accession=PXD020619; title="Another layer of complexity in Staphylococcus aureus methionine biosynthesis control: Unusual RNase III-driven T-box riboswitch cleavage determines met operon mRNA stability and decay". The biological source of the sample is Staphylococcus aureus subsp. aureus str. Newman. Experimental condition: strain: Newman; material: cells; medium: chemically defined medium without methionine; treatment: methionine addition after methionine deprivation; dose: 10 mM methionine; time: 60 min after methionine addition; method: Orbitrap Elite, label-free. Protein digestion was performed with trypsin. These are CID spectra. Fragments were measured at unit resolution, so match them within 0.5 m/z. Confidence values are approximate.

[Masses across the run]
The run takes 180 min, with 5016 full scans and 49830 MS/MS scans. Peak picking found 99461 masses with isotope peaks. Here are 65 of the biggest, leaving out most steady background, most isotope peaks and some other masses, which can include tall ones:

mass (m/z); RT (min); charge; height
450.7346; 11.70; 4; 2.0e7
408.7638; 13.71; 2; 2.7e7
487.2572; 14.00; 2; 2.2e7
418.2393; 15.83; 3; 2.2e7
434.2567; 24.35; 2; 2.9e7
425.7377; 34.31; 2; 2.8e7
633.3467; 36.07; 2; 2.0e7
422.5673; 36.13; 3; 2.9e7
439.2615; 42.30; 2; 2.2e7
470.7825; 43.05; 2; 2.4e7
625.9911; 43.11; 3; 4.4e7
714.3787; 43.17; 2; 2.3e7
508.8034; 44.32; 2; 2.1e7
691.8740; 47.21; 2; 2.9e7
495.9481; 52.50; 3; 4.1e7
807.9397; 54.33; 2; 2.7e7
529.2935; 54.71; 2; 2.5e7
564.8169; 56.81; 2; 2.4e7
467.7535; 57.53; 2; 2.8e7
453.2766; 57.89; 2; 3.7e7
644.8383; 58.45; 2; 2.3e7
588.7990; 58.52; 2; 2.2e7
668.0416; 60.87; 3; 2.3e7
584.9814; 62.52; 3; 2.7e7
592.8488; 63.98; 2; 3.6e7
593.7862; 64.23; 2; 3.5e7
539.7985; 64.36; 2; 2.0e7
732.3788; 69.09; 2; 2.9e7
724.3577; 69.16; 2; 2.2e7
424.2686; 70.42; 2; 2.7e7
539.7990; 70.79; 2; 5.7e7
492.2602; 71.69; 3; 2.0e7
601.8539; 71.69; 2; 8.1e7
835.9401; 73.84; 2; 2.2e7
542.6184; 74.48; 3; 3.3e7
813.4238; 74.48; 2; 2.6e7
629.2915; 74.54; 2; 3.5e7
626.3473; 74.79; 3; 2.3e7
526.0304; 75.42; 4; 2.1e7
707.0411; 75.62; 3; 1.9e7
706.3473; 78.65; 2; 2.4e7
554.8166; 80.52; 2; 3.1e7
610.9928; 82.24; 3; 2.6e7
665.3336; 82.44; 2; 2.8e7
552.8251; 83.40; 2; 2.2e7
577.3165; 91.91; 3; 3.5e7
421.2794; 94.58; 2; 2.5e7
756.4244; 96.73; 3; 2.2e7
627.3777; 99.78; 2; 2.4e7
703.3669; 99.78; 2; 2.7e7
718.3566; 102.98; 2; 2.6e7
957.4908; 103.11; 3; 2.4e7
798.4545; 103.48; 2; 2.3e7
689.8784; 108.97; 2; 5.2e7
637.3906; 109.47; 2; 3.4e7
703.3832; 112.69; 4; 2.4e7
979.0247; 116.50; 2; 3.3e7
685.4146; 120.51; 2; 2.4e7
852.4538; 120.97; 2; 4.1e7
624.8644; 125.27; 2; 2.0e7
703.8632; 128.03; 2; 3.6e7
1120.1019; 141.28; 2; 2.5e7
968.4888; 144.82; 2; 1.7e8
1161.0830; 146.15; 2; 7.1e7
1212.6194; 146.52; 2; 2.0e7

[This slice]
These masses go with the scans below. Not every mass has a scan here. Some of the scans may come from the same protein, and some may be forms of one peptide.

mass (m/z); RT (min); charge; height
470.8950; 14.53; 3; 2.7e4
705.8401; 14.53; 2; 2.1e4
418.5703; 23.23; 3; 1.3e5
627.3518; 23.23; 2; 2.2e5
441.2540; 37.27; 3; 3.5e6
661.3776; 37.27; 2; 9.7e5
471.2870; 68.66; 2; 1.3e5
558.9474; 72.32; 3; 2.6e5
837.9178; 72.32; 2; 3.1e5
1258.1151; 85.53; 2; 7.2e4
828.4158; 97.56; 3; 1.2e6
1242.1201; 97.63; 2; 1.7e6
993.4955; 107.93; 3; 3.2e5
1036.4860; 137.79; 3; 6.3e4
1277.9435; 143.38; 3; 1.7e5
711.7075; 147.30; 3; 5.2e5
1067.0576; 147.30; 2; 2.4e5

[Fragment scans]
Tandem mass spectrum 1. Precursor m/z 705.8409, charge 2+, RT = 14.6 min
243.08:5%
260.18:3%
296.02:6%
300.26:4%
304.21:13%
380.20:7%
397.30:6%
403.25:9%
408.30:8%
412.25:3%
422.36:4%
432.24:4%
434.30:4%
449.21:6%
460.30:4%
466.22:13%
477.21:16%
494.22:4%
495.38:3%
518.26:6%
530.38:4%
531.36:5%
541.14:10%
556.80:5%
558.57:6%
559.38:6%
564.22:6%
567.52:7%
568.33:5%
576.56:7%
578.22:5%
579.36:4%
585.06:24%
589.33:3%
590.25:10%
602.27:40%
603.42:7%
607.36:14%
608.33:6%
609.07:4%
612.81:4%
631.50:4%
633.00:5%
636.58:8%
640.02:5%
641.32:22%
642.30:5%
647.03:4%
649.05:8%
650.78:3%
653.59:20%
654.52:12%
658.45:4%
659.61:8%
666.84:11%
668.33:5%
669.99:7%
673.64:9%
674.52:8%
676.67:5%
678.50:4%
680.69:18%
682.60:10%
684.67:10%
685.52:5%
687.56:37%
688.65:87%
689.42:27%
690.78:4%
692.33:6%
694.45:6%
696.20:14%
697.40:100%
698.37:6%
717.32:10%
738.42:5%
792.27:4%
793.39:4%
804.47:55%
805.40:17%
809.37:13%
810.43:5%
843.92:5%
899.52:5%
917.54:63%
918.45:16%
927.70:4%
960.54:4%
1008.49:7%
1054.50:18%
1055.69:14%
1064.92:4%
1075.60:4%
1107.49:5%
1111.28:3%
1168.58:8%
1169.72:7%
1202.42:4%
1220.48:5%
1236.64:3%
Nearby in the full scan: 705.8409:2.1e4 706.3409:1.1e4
Ion assignments: 304.21 is y2 +ER, 403.25 is y3 +V, 531.36 is y4 +Q, 602.27 is y5 +A, 717.32 is y6 +D, 804.47 is y7 +S, 917.54 is y8 +L, 1054.50 is y9 +H, 1168.58 is y10 +N, 585.06 is y10^2, 649.05 is y11^2 +Q, 243.08 is b2 +NQ, 494.22 is b4 +NH, 607.36 is b5 +L, 694.45 is b6 +S, 809.37 is b7 +D, 1008.49 is b9 +AQ, 1107.49 is b10 +V, 1236.64 is b11 +E, 899.52 is y8-H2O, 477.21 is b4-NH3, 589.33 is b5-H2O, 590.25 is b5-NH3, 466.22 is a4, 603.42 is y5 isotope, 608.33 is b5 isotope, 805.40 is y7 isotope, 810.43 is b7 isotope, 918.45 is y8 isotope, 1055.69 is y9 isotope, 1169.72 is y10 isotope
Top hit: NQNHLSDAQVER (very strong)
Protein: site-specific DNA-methyltransferase (adenine-specific) (hsdM, A0A0H3K971)

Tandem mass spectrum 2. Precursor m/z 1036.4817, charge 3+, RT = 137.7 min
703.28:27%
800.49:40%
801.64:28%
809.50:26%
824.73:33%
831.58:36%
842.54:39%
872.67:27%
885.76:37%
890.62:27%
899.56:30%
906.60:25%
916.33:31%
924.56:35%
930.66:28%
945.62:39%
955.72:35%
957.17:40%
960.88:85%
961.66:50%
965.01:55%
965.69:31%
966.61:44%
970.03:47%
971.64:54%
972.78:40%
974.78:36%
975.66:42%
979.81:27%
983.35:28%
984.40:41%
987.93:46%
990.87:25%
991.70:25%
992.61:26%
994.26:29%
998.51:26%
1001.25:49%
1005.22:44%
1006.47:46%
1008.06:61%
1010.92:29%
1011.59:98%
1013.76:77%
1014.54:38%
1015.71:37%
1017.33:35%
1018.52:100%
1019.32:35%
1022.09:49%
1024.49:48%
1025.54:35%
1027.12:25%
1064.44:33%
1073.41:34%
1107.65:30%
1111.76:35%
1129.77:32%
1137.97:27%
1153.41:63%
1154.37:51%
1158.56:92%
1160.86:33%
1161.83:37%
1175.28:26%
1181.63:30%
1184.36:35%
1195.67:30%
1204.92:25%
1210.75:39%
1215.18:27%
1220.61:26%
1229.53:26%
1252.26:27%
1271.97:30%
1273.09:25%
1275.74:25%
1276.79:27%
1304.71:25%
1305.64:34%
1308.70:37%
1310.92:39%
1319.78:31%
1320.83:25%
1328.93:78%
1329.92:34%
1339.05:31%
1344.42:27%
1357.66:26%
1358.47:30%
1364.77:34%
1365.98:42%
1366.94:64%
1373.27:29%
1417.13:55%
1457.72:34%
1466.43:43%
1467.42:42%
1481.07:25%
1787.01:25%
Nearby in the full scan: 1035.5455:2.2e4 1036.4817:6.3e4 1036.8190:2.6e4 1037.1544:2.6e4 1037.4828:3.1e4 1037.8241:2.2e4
Ion assignments: 809.50 is y7, 924.56 is y8 +D, 1011.59 is y9 +S, 1158.56 is y10 +F, 1175.28 is y21^2, 945.62 is b9, 703.28 is b13^2, 890.62 is b16^2 +DFI, 975.66 is b18^2 +GL, 1373.27 is b25^2, 1417.13 is b26^2 +S, 906.60 is y8-H2O
Top hit: KVETSTLGEESENDFIGLFSDMDLSSTR (very strong)
Protein: site-specific DNA-methyltransferase (adenine-specific) (hsdM, A0A0H3K971)

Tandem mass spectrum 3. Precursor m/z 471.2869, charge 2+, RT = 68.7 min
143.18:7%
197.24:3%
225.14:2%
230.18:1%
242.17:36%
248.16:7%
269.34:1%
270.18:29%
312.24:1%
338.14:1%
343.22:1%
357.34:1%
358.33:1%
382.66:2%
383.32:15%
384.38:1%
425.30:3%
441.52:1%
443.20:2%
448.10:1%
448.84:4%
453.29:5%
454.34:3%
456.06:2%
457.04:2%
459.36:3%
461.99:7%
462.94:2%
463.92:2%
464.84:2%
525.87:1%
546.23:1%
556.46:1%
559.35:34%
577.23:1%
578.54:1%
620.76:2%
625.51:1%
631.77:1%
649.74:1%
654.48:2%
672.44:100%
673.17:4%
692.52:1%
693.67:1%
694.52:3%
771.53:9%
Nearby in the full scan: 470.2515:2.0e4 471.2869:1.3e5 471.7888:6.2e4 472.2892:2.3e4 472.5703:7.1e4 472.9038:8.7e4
Ion assignments: 248.16 is y2 +TK, 559.35 is y5 +PVD, 672.44 is y6 +L, 771.53 is y7 +V, 270.18 is b2 +[Carbamidomethyl]-IV, 383.32 is b3 +L, 694.52 is b6 +PVD, 143.18 is a1, 242.17 is a2, 384.38 is b3 isotope
Top hit: [Carbamidomethyl]-IVLPVDTK (strong)
Protein: Phosphoglycerate kinase (pgk, A6QF82)

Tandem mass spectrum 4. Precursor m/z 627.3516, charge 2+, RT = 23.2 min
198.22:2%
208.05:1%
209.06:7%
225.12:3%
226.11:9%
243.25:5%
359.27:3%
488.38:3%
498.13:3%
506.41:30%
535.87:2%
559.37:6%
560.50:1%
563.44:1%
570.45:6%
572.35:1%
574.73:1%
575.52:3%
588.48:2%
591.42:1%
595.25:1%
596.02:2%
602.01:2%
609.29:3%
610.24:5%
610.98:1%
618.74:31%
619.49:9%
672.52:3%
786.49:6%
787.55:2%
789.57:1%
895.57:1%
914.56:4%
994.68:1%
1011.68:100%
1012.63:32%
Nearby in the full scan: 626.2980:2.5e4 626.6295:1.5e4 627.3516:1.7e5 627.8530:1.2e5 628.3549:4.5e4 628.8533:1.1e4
Ion assignments: 359.27 is y3 +IAR, 488.38 is y4 +E, 559.37 is y5 +A, 672.52 is y6 +L, 786.49 is y7 +N, 914.56 is y8 +Q, 1011.68 is y9 +P, 506.41 is y9^2, 570.45 is y10^2 +K, 243.25 is b2 +NK, 895.57 is b8, 225.12 is b2-H2O, 226.11 is b2-NH3, 618.74 is prec-H2O^2, 560.50 is y5 isotope, 787.55 is y7 isotope, 1012.63 is y9 isotope
Top hit: NKPQNLAEIAR (very strong)
Protein: Uncharacterized protein (NWMN_1018, A0A0H3K7I3)

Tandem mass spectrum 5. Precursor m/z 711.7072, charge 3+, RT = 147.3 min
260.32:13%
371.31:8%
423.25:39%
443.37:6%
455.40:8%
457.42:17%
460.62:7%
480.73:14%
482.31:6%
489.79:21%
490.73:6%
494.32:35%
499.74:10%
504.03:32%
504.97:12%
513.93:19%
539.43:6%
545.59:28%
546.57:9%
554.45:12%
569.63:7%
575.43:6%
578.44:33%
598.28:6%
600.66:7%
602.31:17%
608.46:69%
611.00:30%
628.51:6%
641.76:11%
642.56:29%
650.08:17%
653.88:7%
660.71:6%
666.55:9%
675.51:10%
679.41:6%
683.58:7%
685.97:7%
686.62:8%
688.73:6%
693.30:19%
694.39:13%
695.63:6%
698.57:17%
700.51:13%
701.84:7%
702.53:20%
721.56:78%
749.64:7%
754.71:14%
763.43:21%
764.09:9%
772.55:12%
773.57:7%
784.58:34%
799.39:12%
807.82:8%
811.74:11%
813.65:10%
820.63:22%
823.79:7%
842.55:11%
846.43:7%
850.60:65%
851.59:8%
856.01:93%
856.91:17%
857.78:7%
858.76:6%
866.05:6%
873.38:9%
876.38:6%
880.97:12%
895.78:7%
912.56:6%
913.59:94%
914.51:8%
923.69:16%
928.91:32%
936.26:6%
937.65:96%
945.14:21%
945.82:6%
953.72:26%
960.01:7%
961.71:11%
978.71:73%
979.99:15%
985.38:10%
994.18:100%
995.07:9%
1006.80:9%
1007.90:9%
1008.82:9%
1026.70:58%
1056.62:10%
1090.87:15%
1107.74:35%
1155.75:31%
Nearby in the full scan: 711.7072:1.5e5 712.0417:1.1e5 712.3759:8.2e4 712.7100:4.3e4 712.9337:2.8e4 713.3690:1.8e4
Ion assignments: 260.32 is y2 +LK, 423.25 is y3 +Y, 494.32 is y4 +A, 608.46 is y5 +N, 721.56 is y6 +I, 850.60 is y7 +E, 978.71 is y8 +Q, 1107.74 is y9 +E, 554.45 is y9^2, 611.00 is y10^2 +I, 675.51 is y11^2 +E, 953.72 is y16^2, 784.58 is b7, 913.59 is b8 +E, 457.42 is b8^2, 1026.70 is b9 +I, 513.93 is b9^2, 1155.75 is b10 +E, 578.44 is b10^2, 642.56 is b11^2 +Q, 763.43 is b13^2 +EI, 820.63 is b14^2 +N, 856.01 is b15^2 +A, 937.65 is b16^2 +Y, 994.18 is b17^2 +L, 545.59 is y9-H2O^2, 754.71 is b13-H2O^2, 811.74 is b14-H2O^2, 443.37 is a4, 851.59 is y7 isotope, 914.51 is b8 isotope
Top hit: NIDKEIAEIEQEINAYLK (very strong)
Protein: site-specific DNA-methyltransferase (adenine-specific) (hsdM, A0A0H3K971)

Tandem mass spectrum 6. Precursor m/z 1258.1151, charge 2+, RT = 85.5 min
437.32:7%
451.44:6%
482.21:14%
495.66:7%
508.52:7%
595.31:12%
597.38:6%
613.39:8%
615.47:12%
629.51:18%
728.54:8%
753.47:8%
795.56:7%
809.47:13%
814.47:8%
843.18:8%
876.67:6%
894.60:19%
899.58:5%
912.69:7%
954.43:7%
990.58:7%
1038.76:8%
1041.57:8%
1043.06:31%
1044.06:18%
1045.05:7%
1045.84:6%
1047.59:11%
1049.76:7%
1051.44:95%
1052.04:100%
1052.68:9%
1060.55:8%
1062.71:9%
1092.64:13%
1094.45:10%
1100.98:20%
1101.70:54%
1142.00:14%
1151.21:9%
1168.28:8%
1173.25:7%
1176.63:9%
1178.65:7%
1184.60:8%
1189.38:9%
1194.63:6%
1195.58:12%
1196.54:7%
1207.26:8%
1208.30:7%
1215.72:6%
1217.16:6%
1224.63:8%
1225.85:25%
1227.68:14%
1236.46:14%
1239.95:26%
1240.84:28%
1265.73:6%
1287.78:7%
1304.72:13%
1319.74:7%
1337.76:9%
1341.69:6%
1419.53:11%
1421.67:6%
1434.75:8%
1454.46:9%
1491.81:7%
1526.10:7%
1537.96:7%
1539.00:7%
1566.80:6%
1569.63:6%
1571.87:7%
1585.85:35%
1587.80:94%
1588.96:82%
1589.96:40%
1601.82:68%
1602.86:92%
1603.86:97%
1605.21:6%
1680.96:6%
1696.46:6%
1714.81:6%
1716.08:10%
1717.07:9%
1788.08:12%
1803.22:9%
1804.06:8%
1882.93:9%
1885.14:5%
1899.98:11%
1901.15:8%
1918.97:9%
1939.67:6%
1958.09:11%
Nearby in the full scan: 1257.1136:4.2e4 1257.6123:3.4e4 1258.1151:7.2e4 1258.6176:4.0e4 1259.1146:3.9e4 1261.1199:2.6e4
Ion assignments: 615.47 is y6, 728.54 is y7 +I, 990.58 is y9 +M[Oxidation]D, 1047.59 is y10 +G, 1176.63 is y11 +E, 1304.72 is y12 +Q, 1419.53 is y13 +D, 1918.97 is y18, 1052.04 is y20^2 +PS, 1101.70 is y21^2 +V, 1151.21 is y22^2 +V, 912.69 is b9, 1958.09 is b19, 1043.06 is y20-H2O^2, 1092.64 is y21-H2O^2, 894.60 is b9-H2O, 1882.93 is b18-H2O, 482.21 is a5
Top hit: ITVVPSDSIP[Oxidation]ADQEGM[Oxidation]DIGPNTVK (weak); ITVVP[Oxidation]SDSIPADQEGM[Oxidation]DIGPNTVK (very weak)
The peaks do not settle the modification site.
Protein: Phosphoglycerate kinase (pgk, A6QF82), if the peptide is right

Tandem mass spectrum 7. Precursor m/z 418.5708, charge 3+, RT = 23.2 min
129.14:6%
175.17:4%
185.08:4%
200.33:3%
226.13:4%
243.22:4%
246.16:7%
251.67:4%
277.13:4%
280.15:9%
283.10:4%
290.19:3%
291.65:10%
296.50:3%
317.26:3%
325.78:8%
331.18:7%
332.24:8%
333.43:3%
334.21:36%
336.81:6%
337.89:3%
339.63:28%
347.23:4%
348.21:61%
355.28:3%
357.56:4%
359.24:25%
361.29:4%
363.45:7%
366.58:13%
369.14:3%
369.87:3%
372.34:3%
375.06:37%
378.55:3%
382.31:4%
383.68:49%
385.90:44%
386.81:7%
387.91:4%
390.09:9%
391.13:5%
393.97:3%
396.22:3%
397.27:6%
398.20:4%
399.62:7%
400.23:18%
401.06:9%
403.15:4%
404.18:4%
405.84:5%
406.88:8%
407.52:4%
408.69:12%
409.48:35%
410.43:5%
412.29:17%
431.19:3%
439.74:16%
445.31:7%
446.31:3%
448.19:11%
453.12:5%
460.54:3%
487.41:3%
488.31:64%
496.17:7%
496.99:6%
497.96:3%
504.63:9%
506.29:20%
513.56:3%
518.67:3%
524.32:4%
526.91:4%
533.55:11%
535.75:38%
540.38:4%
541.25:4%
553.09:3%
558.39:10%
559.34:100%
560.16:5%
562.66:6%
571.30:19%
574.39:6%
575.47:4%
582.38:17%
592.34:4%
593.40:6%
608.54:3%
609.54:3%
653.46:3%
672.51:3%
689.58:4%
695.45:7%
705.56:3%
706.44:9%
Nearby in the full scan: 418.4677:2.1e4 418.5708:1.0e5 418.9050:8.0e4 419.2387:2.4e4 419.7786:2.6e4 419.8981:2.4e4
The same neutral mass as scan 4, at another charge and at about the same time. Recurring here: scan 4's b2, y3, y4, y5, y6 and y9^2.
Ion assignments: 175.17 is y1 +R, 246.16 is y2 +A, 359.24 is y3 +I, 488.31 is y4 +E, 559.34 is y5 +A, 280.15 is y5^2, 672.51 is y6 +L, 506.29 is y9^2 +PQN, 243.22 is b2 +NK, 582.38 is b5 +PQN, 291.65 is b5^2, 695.45 is b6 +L, 348.21 is b6^2, 383.68 is b7^2 +A, 448.19 is b8^2 +E, 504.63 is b9^2 +I, 560.16 is y5 isotope
Top hit: NKPQNLAEIAR (very strong)
Protein: Uncharacterized protein (NWMN_1018, A0A0H3K7I3)

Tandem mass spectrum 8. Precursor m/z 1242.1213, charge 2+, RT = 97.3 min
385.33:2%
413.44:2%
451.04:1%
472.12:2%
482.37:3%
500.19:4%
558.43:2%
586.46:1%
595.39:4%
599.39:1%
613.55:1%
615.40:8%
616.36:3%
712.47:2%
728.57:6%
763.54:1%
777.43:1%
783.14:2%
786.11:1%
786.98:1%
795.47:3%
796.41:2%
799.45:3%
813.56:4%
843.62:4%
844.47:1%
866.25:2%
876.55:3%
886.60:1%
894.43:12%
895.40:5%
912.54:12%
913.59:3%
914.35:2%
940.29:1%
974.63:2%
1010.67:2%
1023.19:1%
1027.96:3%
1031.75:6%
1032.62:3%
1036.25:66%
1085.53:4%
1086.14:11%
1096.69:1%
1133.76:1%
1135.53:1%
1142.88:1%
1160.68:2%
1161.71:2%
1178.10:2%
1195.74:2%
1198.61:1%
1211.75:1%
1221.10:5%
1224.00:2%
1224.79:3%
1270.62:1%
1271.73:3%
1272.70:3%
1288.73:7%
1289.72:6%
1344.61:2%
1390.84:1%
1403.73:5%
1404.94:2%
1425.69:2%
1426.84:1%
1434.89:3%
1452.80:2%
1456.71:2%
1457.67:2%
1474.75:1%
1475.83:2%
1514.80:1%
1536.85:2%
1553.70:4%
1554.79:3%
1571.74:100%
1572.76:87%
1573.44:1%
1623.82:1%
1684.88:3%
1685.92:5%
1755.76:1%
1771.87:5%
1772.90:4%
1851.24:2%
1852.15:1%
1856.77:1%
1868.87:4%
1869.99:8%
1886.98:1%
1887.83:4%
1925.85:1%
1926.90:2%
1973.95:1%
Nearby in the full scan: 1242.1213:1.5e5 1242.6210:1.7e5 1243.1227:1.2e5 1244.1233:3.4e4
Ion assignments: 615.40 is y6, 728.57 is y7 +I, 843.62 is y8 +D, 974.63 is y9 +M, 1031.75 is y10 +G, 1160.68 is y11 +E, 1288.73 is y12 +Q, 1403.73 is y13 +D, 1571.74 is y15 +PA, 1684.88 is y16 +I, 1771.87 is y17 +S, 1036.25 is y20^2 +PSD, 1085.53 is y21^2 +V, 799.45 is b8, 912.54 is b9 +I, 1195.74 is b12 +PAD, 1452.80 is b14 +QE, 1271.73 is y12-NH3, 1456.71 is y14-H2O, 1553.70 is y15-H2O, 1869.99 is y18-NH3, 894.43 is b9-H2O, 1434.89 is b14-H2O, 482.37 is a5, 616.36 is y6 isotope, 844.47 is y8 isotope, 895.40 is b9-H2O isotope, 913.59 is b9 isotope, 1032.62 is y10 isotope, 1289.72 is y12 isotope, 1572.76 is y15 isotope, 1772.90 is y17 isotope
Top hit: ITVVPSDSIPADQEGMDIGPNTVK (very strong)
Protein: Phosphoglycerate kinase (pgk, A6QF82)

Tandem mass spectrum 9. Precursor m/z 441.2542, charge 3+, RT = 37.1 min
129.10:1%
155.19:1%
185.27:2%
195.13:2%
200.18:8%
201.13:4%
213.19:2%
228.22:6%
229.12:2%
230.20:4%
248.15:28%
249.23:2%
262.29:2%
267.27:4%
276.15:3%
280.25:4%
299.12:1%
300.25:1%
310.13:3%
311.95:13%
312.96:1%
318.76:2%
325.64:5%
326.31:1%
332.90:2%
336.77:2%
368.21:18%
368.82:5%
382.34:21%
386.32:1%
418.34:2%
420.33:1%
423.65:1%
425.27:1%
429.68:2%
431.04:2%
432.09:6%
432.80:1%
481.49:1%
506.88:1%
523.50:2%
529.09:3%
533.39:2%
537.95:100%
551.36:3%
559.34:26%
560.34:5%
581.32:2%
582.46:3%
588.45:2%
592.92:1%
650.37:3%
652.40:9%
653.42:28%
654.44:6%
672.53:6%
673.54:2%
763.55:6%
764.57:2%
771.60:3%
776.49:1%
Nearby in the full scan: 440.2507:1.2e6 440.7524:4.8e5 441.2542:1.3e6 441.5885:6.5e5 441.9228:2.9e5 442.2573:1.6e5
Against scan 3, the neutral mass is about 380.18 Da heavier. The peaks in common include scan 3's y2, y5, y6 and y7. Moved by the same mass: scan 3's b2 to 650.37 (b6 here), b3 to 763.55 (b7 here).
Ion assignments: 248.15 is y2 +TK, 559.34 is y5 +PVD, 280.25 is y5^2, 672.53 is y6 +L, 336.77 is y6^2, 771.60 is y7 +V, 195.13 is b2 +HG, 310.13 is b3 +D, 551.36 is b5 +KI, 650.37 is b6 +V, 763.55 is b7 +L, 382.34 is b7^2, 537.95 is b10^2 +PVD, 230.20 is y2-H2O, 533.39 is b5-H2O, 560.34 is y5 isotope, 673.54 is y6 isotope, 764.57 is b7 isotope
Top hit: HGDKIVLPVDTK (very strong)
Protein: Phosphoglycerate kinase (pgk, A6QF82)

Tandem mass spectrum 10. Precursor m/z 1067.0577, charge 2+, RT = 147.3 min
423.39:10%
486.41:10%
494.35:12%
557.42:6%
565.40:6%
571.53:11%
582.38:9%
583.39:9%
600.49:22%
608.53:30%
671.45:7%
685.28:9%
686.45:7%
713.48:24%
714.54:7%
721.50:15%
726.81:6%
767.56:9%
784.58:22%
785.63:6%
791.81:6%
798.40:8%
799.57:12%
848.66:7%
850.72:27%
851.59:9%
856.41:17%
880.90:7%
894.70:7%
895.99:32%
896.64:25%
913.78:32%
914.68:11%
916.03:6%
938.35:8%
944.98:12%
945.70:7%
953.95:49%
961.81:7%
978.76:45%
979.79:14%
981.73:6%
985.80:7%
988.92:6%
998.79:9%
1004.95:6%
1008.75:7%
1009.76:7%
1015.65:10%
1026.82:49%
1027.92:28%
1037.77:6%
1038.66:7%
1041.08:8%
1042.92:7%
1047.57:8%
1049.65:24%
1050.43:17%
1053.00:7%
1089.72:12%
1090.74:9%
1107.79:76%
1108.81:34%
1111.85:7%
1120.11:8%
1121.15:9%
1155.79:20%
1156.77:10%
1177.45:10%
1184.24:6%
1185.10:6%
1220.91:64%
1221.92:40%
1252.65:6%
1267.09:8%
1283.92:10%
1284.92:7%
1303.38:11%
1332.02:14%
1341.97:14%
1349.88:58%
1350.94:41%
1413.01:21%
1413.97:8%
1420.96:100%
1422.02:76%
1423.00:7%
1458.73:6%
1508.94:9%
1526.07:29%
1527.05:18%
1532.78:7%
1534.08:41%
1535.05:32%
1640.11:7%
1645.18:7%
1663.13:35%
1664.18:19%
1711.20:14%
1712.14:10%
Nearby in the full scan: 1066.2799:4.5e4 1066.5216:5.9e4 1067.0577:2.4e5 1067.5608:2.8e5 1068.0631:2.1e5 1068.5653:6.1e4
Same neutral mass as scan 5, in a different charge state and at about the same time. Recurring here: scan 5's b10, y3, y5, y6, y7, y8, y9 and y16^2.
Ion assignments: 423.39 is y3 +YLK, 608.53 is y5 +NA, 721.50 is y6 +I, 850.72 is y7 +E, 978.76 is y8 +Q, 1107.79 is y9 +E, 1220.91 is y10 +I, 1349.88 is y11 +E, 1420.96 is y12 +A, 1534.08 is y13 +I, 1663.13 is y14 +E, 953.95 is y16^2 +DK, 600.49 is b5, 713.48 is b6 +I, 784.58 is b7 +A, 913.78 is b8 +E, 1026.82 is b9 +I, 1155.79 is b10 +E, 1283.92 is b11 +Q, 1413.01 is b12 +E, 1526.07 is b13 +I, 1640.11 is b14 +N, 1711.20 is b15 +A, 961.81 is y8-NH3, 1645.18 is y14-H2O, 767.56 is b7-NH3, 896.64 is b8-NH3, 1008.75 is b9-H2O, 1009.76 is b9-NH3, 1508.94 is b13-NH3, 998.79 is a9, 714.54 is b6 isotope, 785.63 is b7 isotope, 851.59 is y7 isotope, 914.68 is b8 isotope, 979.79 is y8 isotope, 1027.92 is b9 isotope, 1108.81 is y9 isotope, 1156.77 is b10 isotope, 1221.92 is y10 isotope, 1284.92 is b11 isotope, 1350.94 is y11 isotope, 1413.97 is b12 isotope, 1422.02 is y12 isotope, 1527.05 is b13 isotope, 1535.05 is y13 isotope, 1664.18 is y14 isotope, 1712.14 is b15 isotope
Top hit: NIDKEIAEIEQEINAYLK (very strong)
Protein: site-specific DNA-methyltransferase (adenine-specific) (hsdM, A0A0H3K971)

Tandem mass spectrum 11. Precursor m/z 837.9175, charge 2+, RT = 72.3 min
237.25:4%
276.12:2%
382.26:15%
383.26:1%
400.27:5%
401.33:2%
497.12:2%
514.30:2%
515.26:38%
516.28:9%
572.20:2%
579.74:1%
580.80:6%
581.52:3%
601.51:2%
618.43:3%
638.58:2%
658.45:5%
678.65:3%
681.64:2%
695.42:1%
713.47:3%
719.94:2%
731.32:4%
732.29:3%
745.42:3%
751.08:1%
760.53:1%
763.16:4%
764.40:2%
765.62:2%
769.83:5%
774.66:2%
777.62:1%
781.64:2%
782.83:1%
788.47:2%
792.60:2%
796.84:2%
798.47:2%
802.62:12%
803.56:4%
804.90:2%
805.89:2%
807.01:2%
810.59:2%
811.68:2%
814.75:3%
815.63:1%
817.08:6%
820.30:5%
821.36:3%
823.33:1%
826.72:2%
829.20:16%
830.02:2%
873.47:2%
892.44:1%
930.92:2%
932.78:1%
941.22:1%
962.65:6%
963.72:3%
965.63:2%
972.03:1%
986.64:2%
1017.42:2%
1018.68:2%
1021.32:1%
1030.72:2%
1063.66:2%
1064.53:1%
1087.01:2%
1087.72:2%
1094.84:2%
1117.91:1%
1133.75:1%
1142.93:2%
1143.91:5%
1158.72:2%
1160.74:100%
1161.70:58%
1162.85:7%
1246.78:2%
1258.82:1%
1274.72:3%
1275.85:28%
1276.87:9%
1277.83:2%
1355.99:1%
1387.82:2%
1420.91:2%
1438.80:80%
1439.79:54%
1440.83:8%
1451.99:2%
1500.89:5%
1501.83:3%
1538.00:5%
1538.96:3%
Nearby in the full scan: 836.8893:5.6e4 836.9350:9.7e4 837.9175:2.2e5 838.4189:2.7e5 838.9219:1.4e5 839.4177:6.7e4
Ion assignments: 658.45 is y6, 802.62 is y8 +GS, 962.65 is y9 +C[Carbamidomethyl], 1160.74 is y11 +PT, 1275.85 is y12 +D, 1438.80 is y13 +Y, 1538.00 is y14 +V, 237.25 is b2 +HV, 400.27 is b3 +Y, 515.26 is b4 +D, 713.47 is b6 +PT, 1274.72 is b12, 1387.82 is b13 +L, 1500.89 is b14 +L, 1420.91 is y13-H2O, 382.26 is b3-H2O, 829.20 is prec-H2O^2, 383.26 is b3-H2O isotope, 516.28 is b4 isotope, 803.56 is y8 isotope, 963.72 is y9 isotope, 1161.70 is y11 isotope, 1276.87 is y12 isotope, 1439.79 is y13 isotope, 1501.83 is b14 isotope, 1538.96 is y14 isotope
Top hit: HVYDPTC[Carbamidomethyl]GSGSLLLR (very strong)
Protein: site-specific DNA-methyltransferase (adenine-specific) (hsdM, A0A0H3K971)

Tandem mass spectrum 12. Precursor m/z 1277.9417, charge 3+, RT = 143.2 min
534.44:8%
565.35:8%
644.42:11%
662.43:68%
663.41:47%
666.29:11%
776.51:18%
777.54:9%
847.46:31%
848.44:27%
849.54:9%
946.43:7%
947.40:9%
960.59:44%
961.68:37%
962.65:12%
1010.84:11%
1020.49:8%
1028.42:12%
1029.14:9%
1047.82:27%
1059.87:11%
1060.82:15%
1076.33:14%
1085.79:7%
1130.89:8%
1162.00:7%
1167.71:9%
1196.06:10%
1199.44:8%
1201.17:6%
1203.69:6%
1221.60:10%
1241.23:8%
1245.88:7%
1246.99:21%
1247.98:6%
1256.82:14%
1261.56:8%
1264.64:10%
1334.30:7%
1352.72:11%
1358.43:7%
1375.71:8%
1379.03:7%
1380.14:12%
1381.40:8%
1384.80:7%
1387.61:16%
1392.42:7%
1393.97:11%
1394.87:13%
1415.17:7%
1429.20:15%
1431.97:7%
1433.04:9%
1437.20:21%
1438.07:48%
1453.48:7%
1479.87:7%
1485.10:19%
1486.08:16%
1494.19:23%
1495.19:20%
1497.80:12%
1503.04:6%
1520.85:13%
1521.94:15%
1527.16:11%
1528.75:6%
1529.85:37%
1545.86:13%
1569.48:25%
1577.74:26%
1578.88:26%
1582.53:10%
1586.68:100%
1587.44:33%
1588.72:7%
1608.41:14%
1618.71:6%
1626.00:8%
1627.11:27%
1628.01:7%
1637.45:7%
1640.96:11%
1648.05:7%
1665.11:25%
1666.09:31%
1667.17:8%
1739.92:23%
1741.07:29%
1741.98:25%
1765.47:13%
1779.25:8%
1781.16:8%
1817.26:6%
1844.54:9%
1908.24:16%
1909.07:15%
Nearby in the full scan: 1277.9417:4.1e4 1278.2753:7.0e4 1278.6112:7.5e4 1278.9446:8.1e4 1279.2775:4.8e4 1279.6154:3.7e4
Ion assignments: 565.35 is y5, 662.43 is y6 +P, 776.51 is y7 +N, 847.46 is y8 +A, 960.59 is y9 +I, 1059.87 is y10 +V, 1130.89 is y11 +A, 1245.88 is y12 +D, 1665.11 is y16, 1582.53 is y29^2, 1167.71 is b9, 1739.92 is b14, 1028.42 is b17^2 +PAF, 1387.61 is b24^2, 1528.75 is b27^2 +VIA, 644.42 is y6-H2O, 1375.71 is y13-NH3, 1648.05 is y16-NH3, 1264.64 is b10-H2O, 1479.87 is b12-NH3, 777.54 is y7 isotope, 1666.09 is y16 isotope, 1741.07 is b14 isotope
Top hit: YENFDIRNDDTLENPAFLGNTFDAVIANPPYSAK (very strong)
Protein: site-specific DNA-methyltransferase (adenine-specific) (hsdM, A0A0H3K971)

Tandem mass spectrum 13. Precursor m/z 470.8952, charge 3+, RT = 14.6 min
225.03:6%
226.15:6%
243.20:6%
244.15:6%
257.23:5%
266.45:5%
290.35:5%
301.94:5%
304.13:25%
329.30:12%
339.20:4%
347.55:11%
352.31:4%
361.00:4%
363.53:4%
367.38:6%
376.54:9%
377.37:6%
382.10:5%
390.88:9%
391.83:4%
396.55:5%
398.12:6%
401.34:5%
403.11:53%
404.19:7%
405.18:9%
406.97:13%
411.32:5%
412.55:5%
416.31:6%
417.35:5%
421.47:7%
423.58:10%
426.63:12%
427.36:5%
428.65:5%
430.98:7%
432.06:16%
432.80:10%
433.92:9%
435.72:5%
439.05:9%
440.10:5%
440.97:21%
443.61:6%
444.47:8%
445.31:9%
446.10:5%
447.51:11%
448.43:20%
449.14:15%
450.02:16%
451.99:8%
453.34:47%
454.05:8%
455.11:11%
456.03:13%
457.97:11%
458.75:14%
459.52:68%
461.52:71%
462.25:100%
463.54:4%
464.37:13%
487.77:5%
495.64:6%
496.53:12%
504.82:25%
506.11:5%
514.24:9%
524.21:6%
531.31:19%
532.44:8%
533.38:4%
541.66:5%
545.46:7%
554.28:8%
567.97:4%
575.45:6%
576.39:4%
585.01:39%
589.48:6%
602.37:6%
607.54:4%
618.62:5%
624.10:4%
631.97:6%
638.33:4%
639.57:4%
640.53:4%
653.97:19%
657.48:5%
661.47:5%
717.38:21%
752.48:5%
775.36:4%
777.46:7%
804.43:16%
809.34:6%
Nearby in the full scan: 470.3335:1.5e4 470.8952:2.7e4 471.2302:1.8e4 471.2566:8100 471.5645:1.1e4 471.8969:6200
The same neutral mass as scan 1, at another charge and at about the same time. Recurring here: scan 1's b2, b7, y4, y5, y6, y7 and y10^2.
Ion assignments: 531.31 is y4, 602.37 is y5 +A, 717.38 is y6 +D, 804.43 is y7 +S, 459.52 is y8^2 +L, 585.01 is y10^2 +NH, 243.20 is b2 +NQ, 809.34 is b7, 405.18 is b7^2, 440.97 is b8^2 +A, 504.82 is b9^2 +Q, 514.24 is y4-NH3, 304.13 is y2 or b5^2, 403.11 is y3 or y7^2, 532.44 is y4 isotope
Top hit: NQNHLSDAQVER (very strong)
Protein: site-specific DNA-methyltransferase (adenine-specific) (hsdM, A0A0H3K971)

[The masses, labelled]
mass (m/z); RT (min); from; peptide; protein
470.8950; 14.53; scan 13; NQNHLSDAQVER; hsdM
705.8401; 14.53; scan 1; NQNHLSDAQVER; hsdM
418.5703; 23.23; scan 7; NKPQNLAEIAR; Uncharacterized protein (A0A0H3K7I3)
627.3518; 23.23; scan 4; NKPQNLAEIAR; Uncharacterized protein (A0A0H3K7I3)
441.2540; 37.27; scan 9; HGDKIVLPVDTK; pgk
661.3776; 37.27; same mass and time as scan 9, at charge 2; HGDKIVLPVDTK; pgk
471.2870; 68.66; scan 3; [Carbamidomethyl]-IVLPVDTK; pgk
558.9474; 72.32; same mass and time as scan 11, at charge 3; HVYDPTC[Carbamidomethyl]GSGSLLLR; hsdM
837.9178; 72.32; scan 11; HVYDPTC[Carbamidomethyl]GSGSLLLR; hsdM
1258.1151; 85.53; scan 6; ITVVPSDSIP[Oxidation]ADQEGM[Oxidation]DIGPNTVK (uncertain); pgk, if the peptide is right
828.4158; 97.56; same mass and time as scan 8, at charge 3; ITVVPSDSIPADQEGMDIGPNTVK; pgk
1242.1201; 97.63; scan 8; ITVVPSDSIPADQEGMDIGPNTVK; pgk
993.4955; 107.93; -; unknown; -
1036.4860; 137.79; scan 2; KVETSTLGEESENDFIGLFSDMDLSSTR; hsdM
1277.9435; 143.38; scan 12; YENFDIRNDDTLENPAFLGNTFDAVIANPPYSAK; hsdM
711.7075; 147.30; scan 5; NIDKEIAEIEQEINAYLK; hsdM
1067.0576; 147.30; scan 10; NIDKEIAEIEQEINAYLK; hsdM

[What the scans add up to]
- Scans 1, 2, 5, 10, 11, 12 and 13: 5 peptides of site-specific DNA-methyltransferase (adenine-specific) (hsdM, A0A0H3K971). These scans cover residues 181-208, 287-301, 335-368, 487-498 and 554-571 of its 579 residues.
- Scans 3, 8 and 9: 3 peptides of Phosphoglycerate kinase (pgk, A6QF82). These scans cover residues 258-269 and 280-303 of its 396 residues. Scan 6 may belong here too.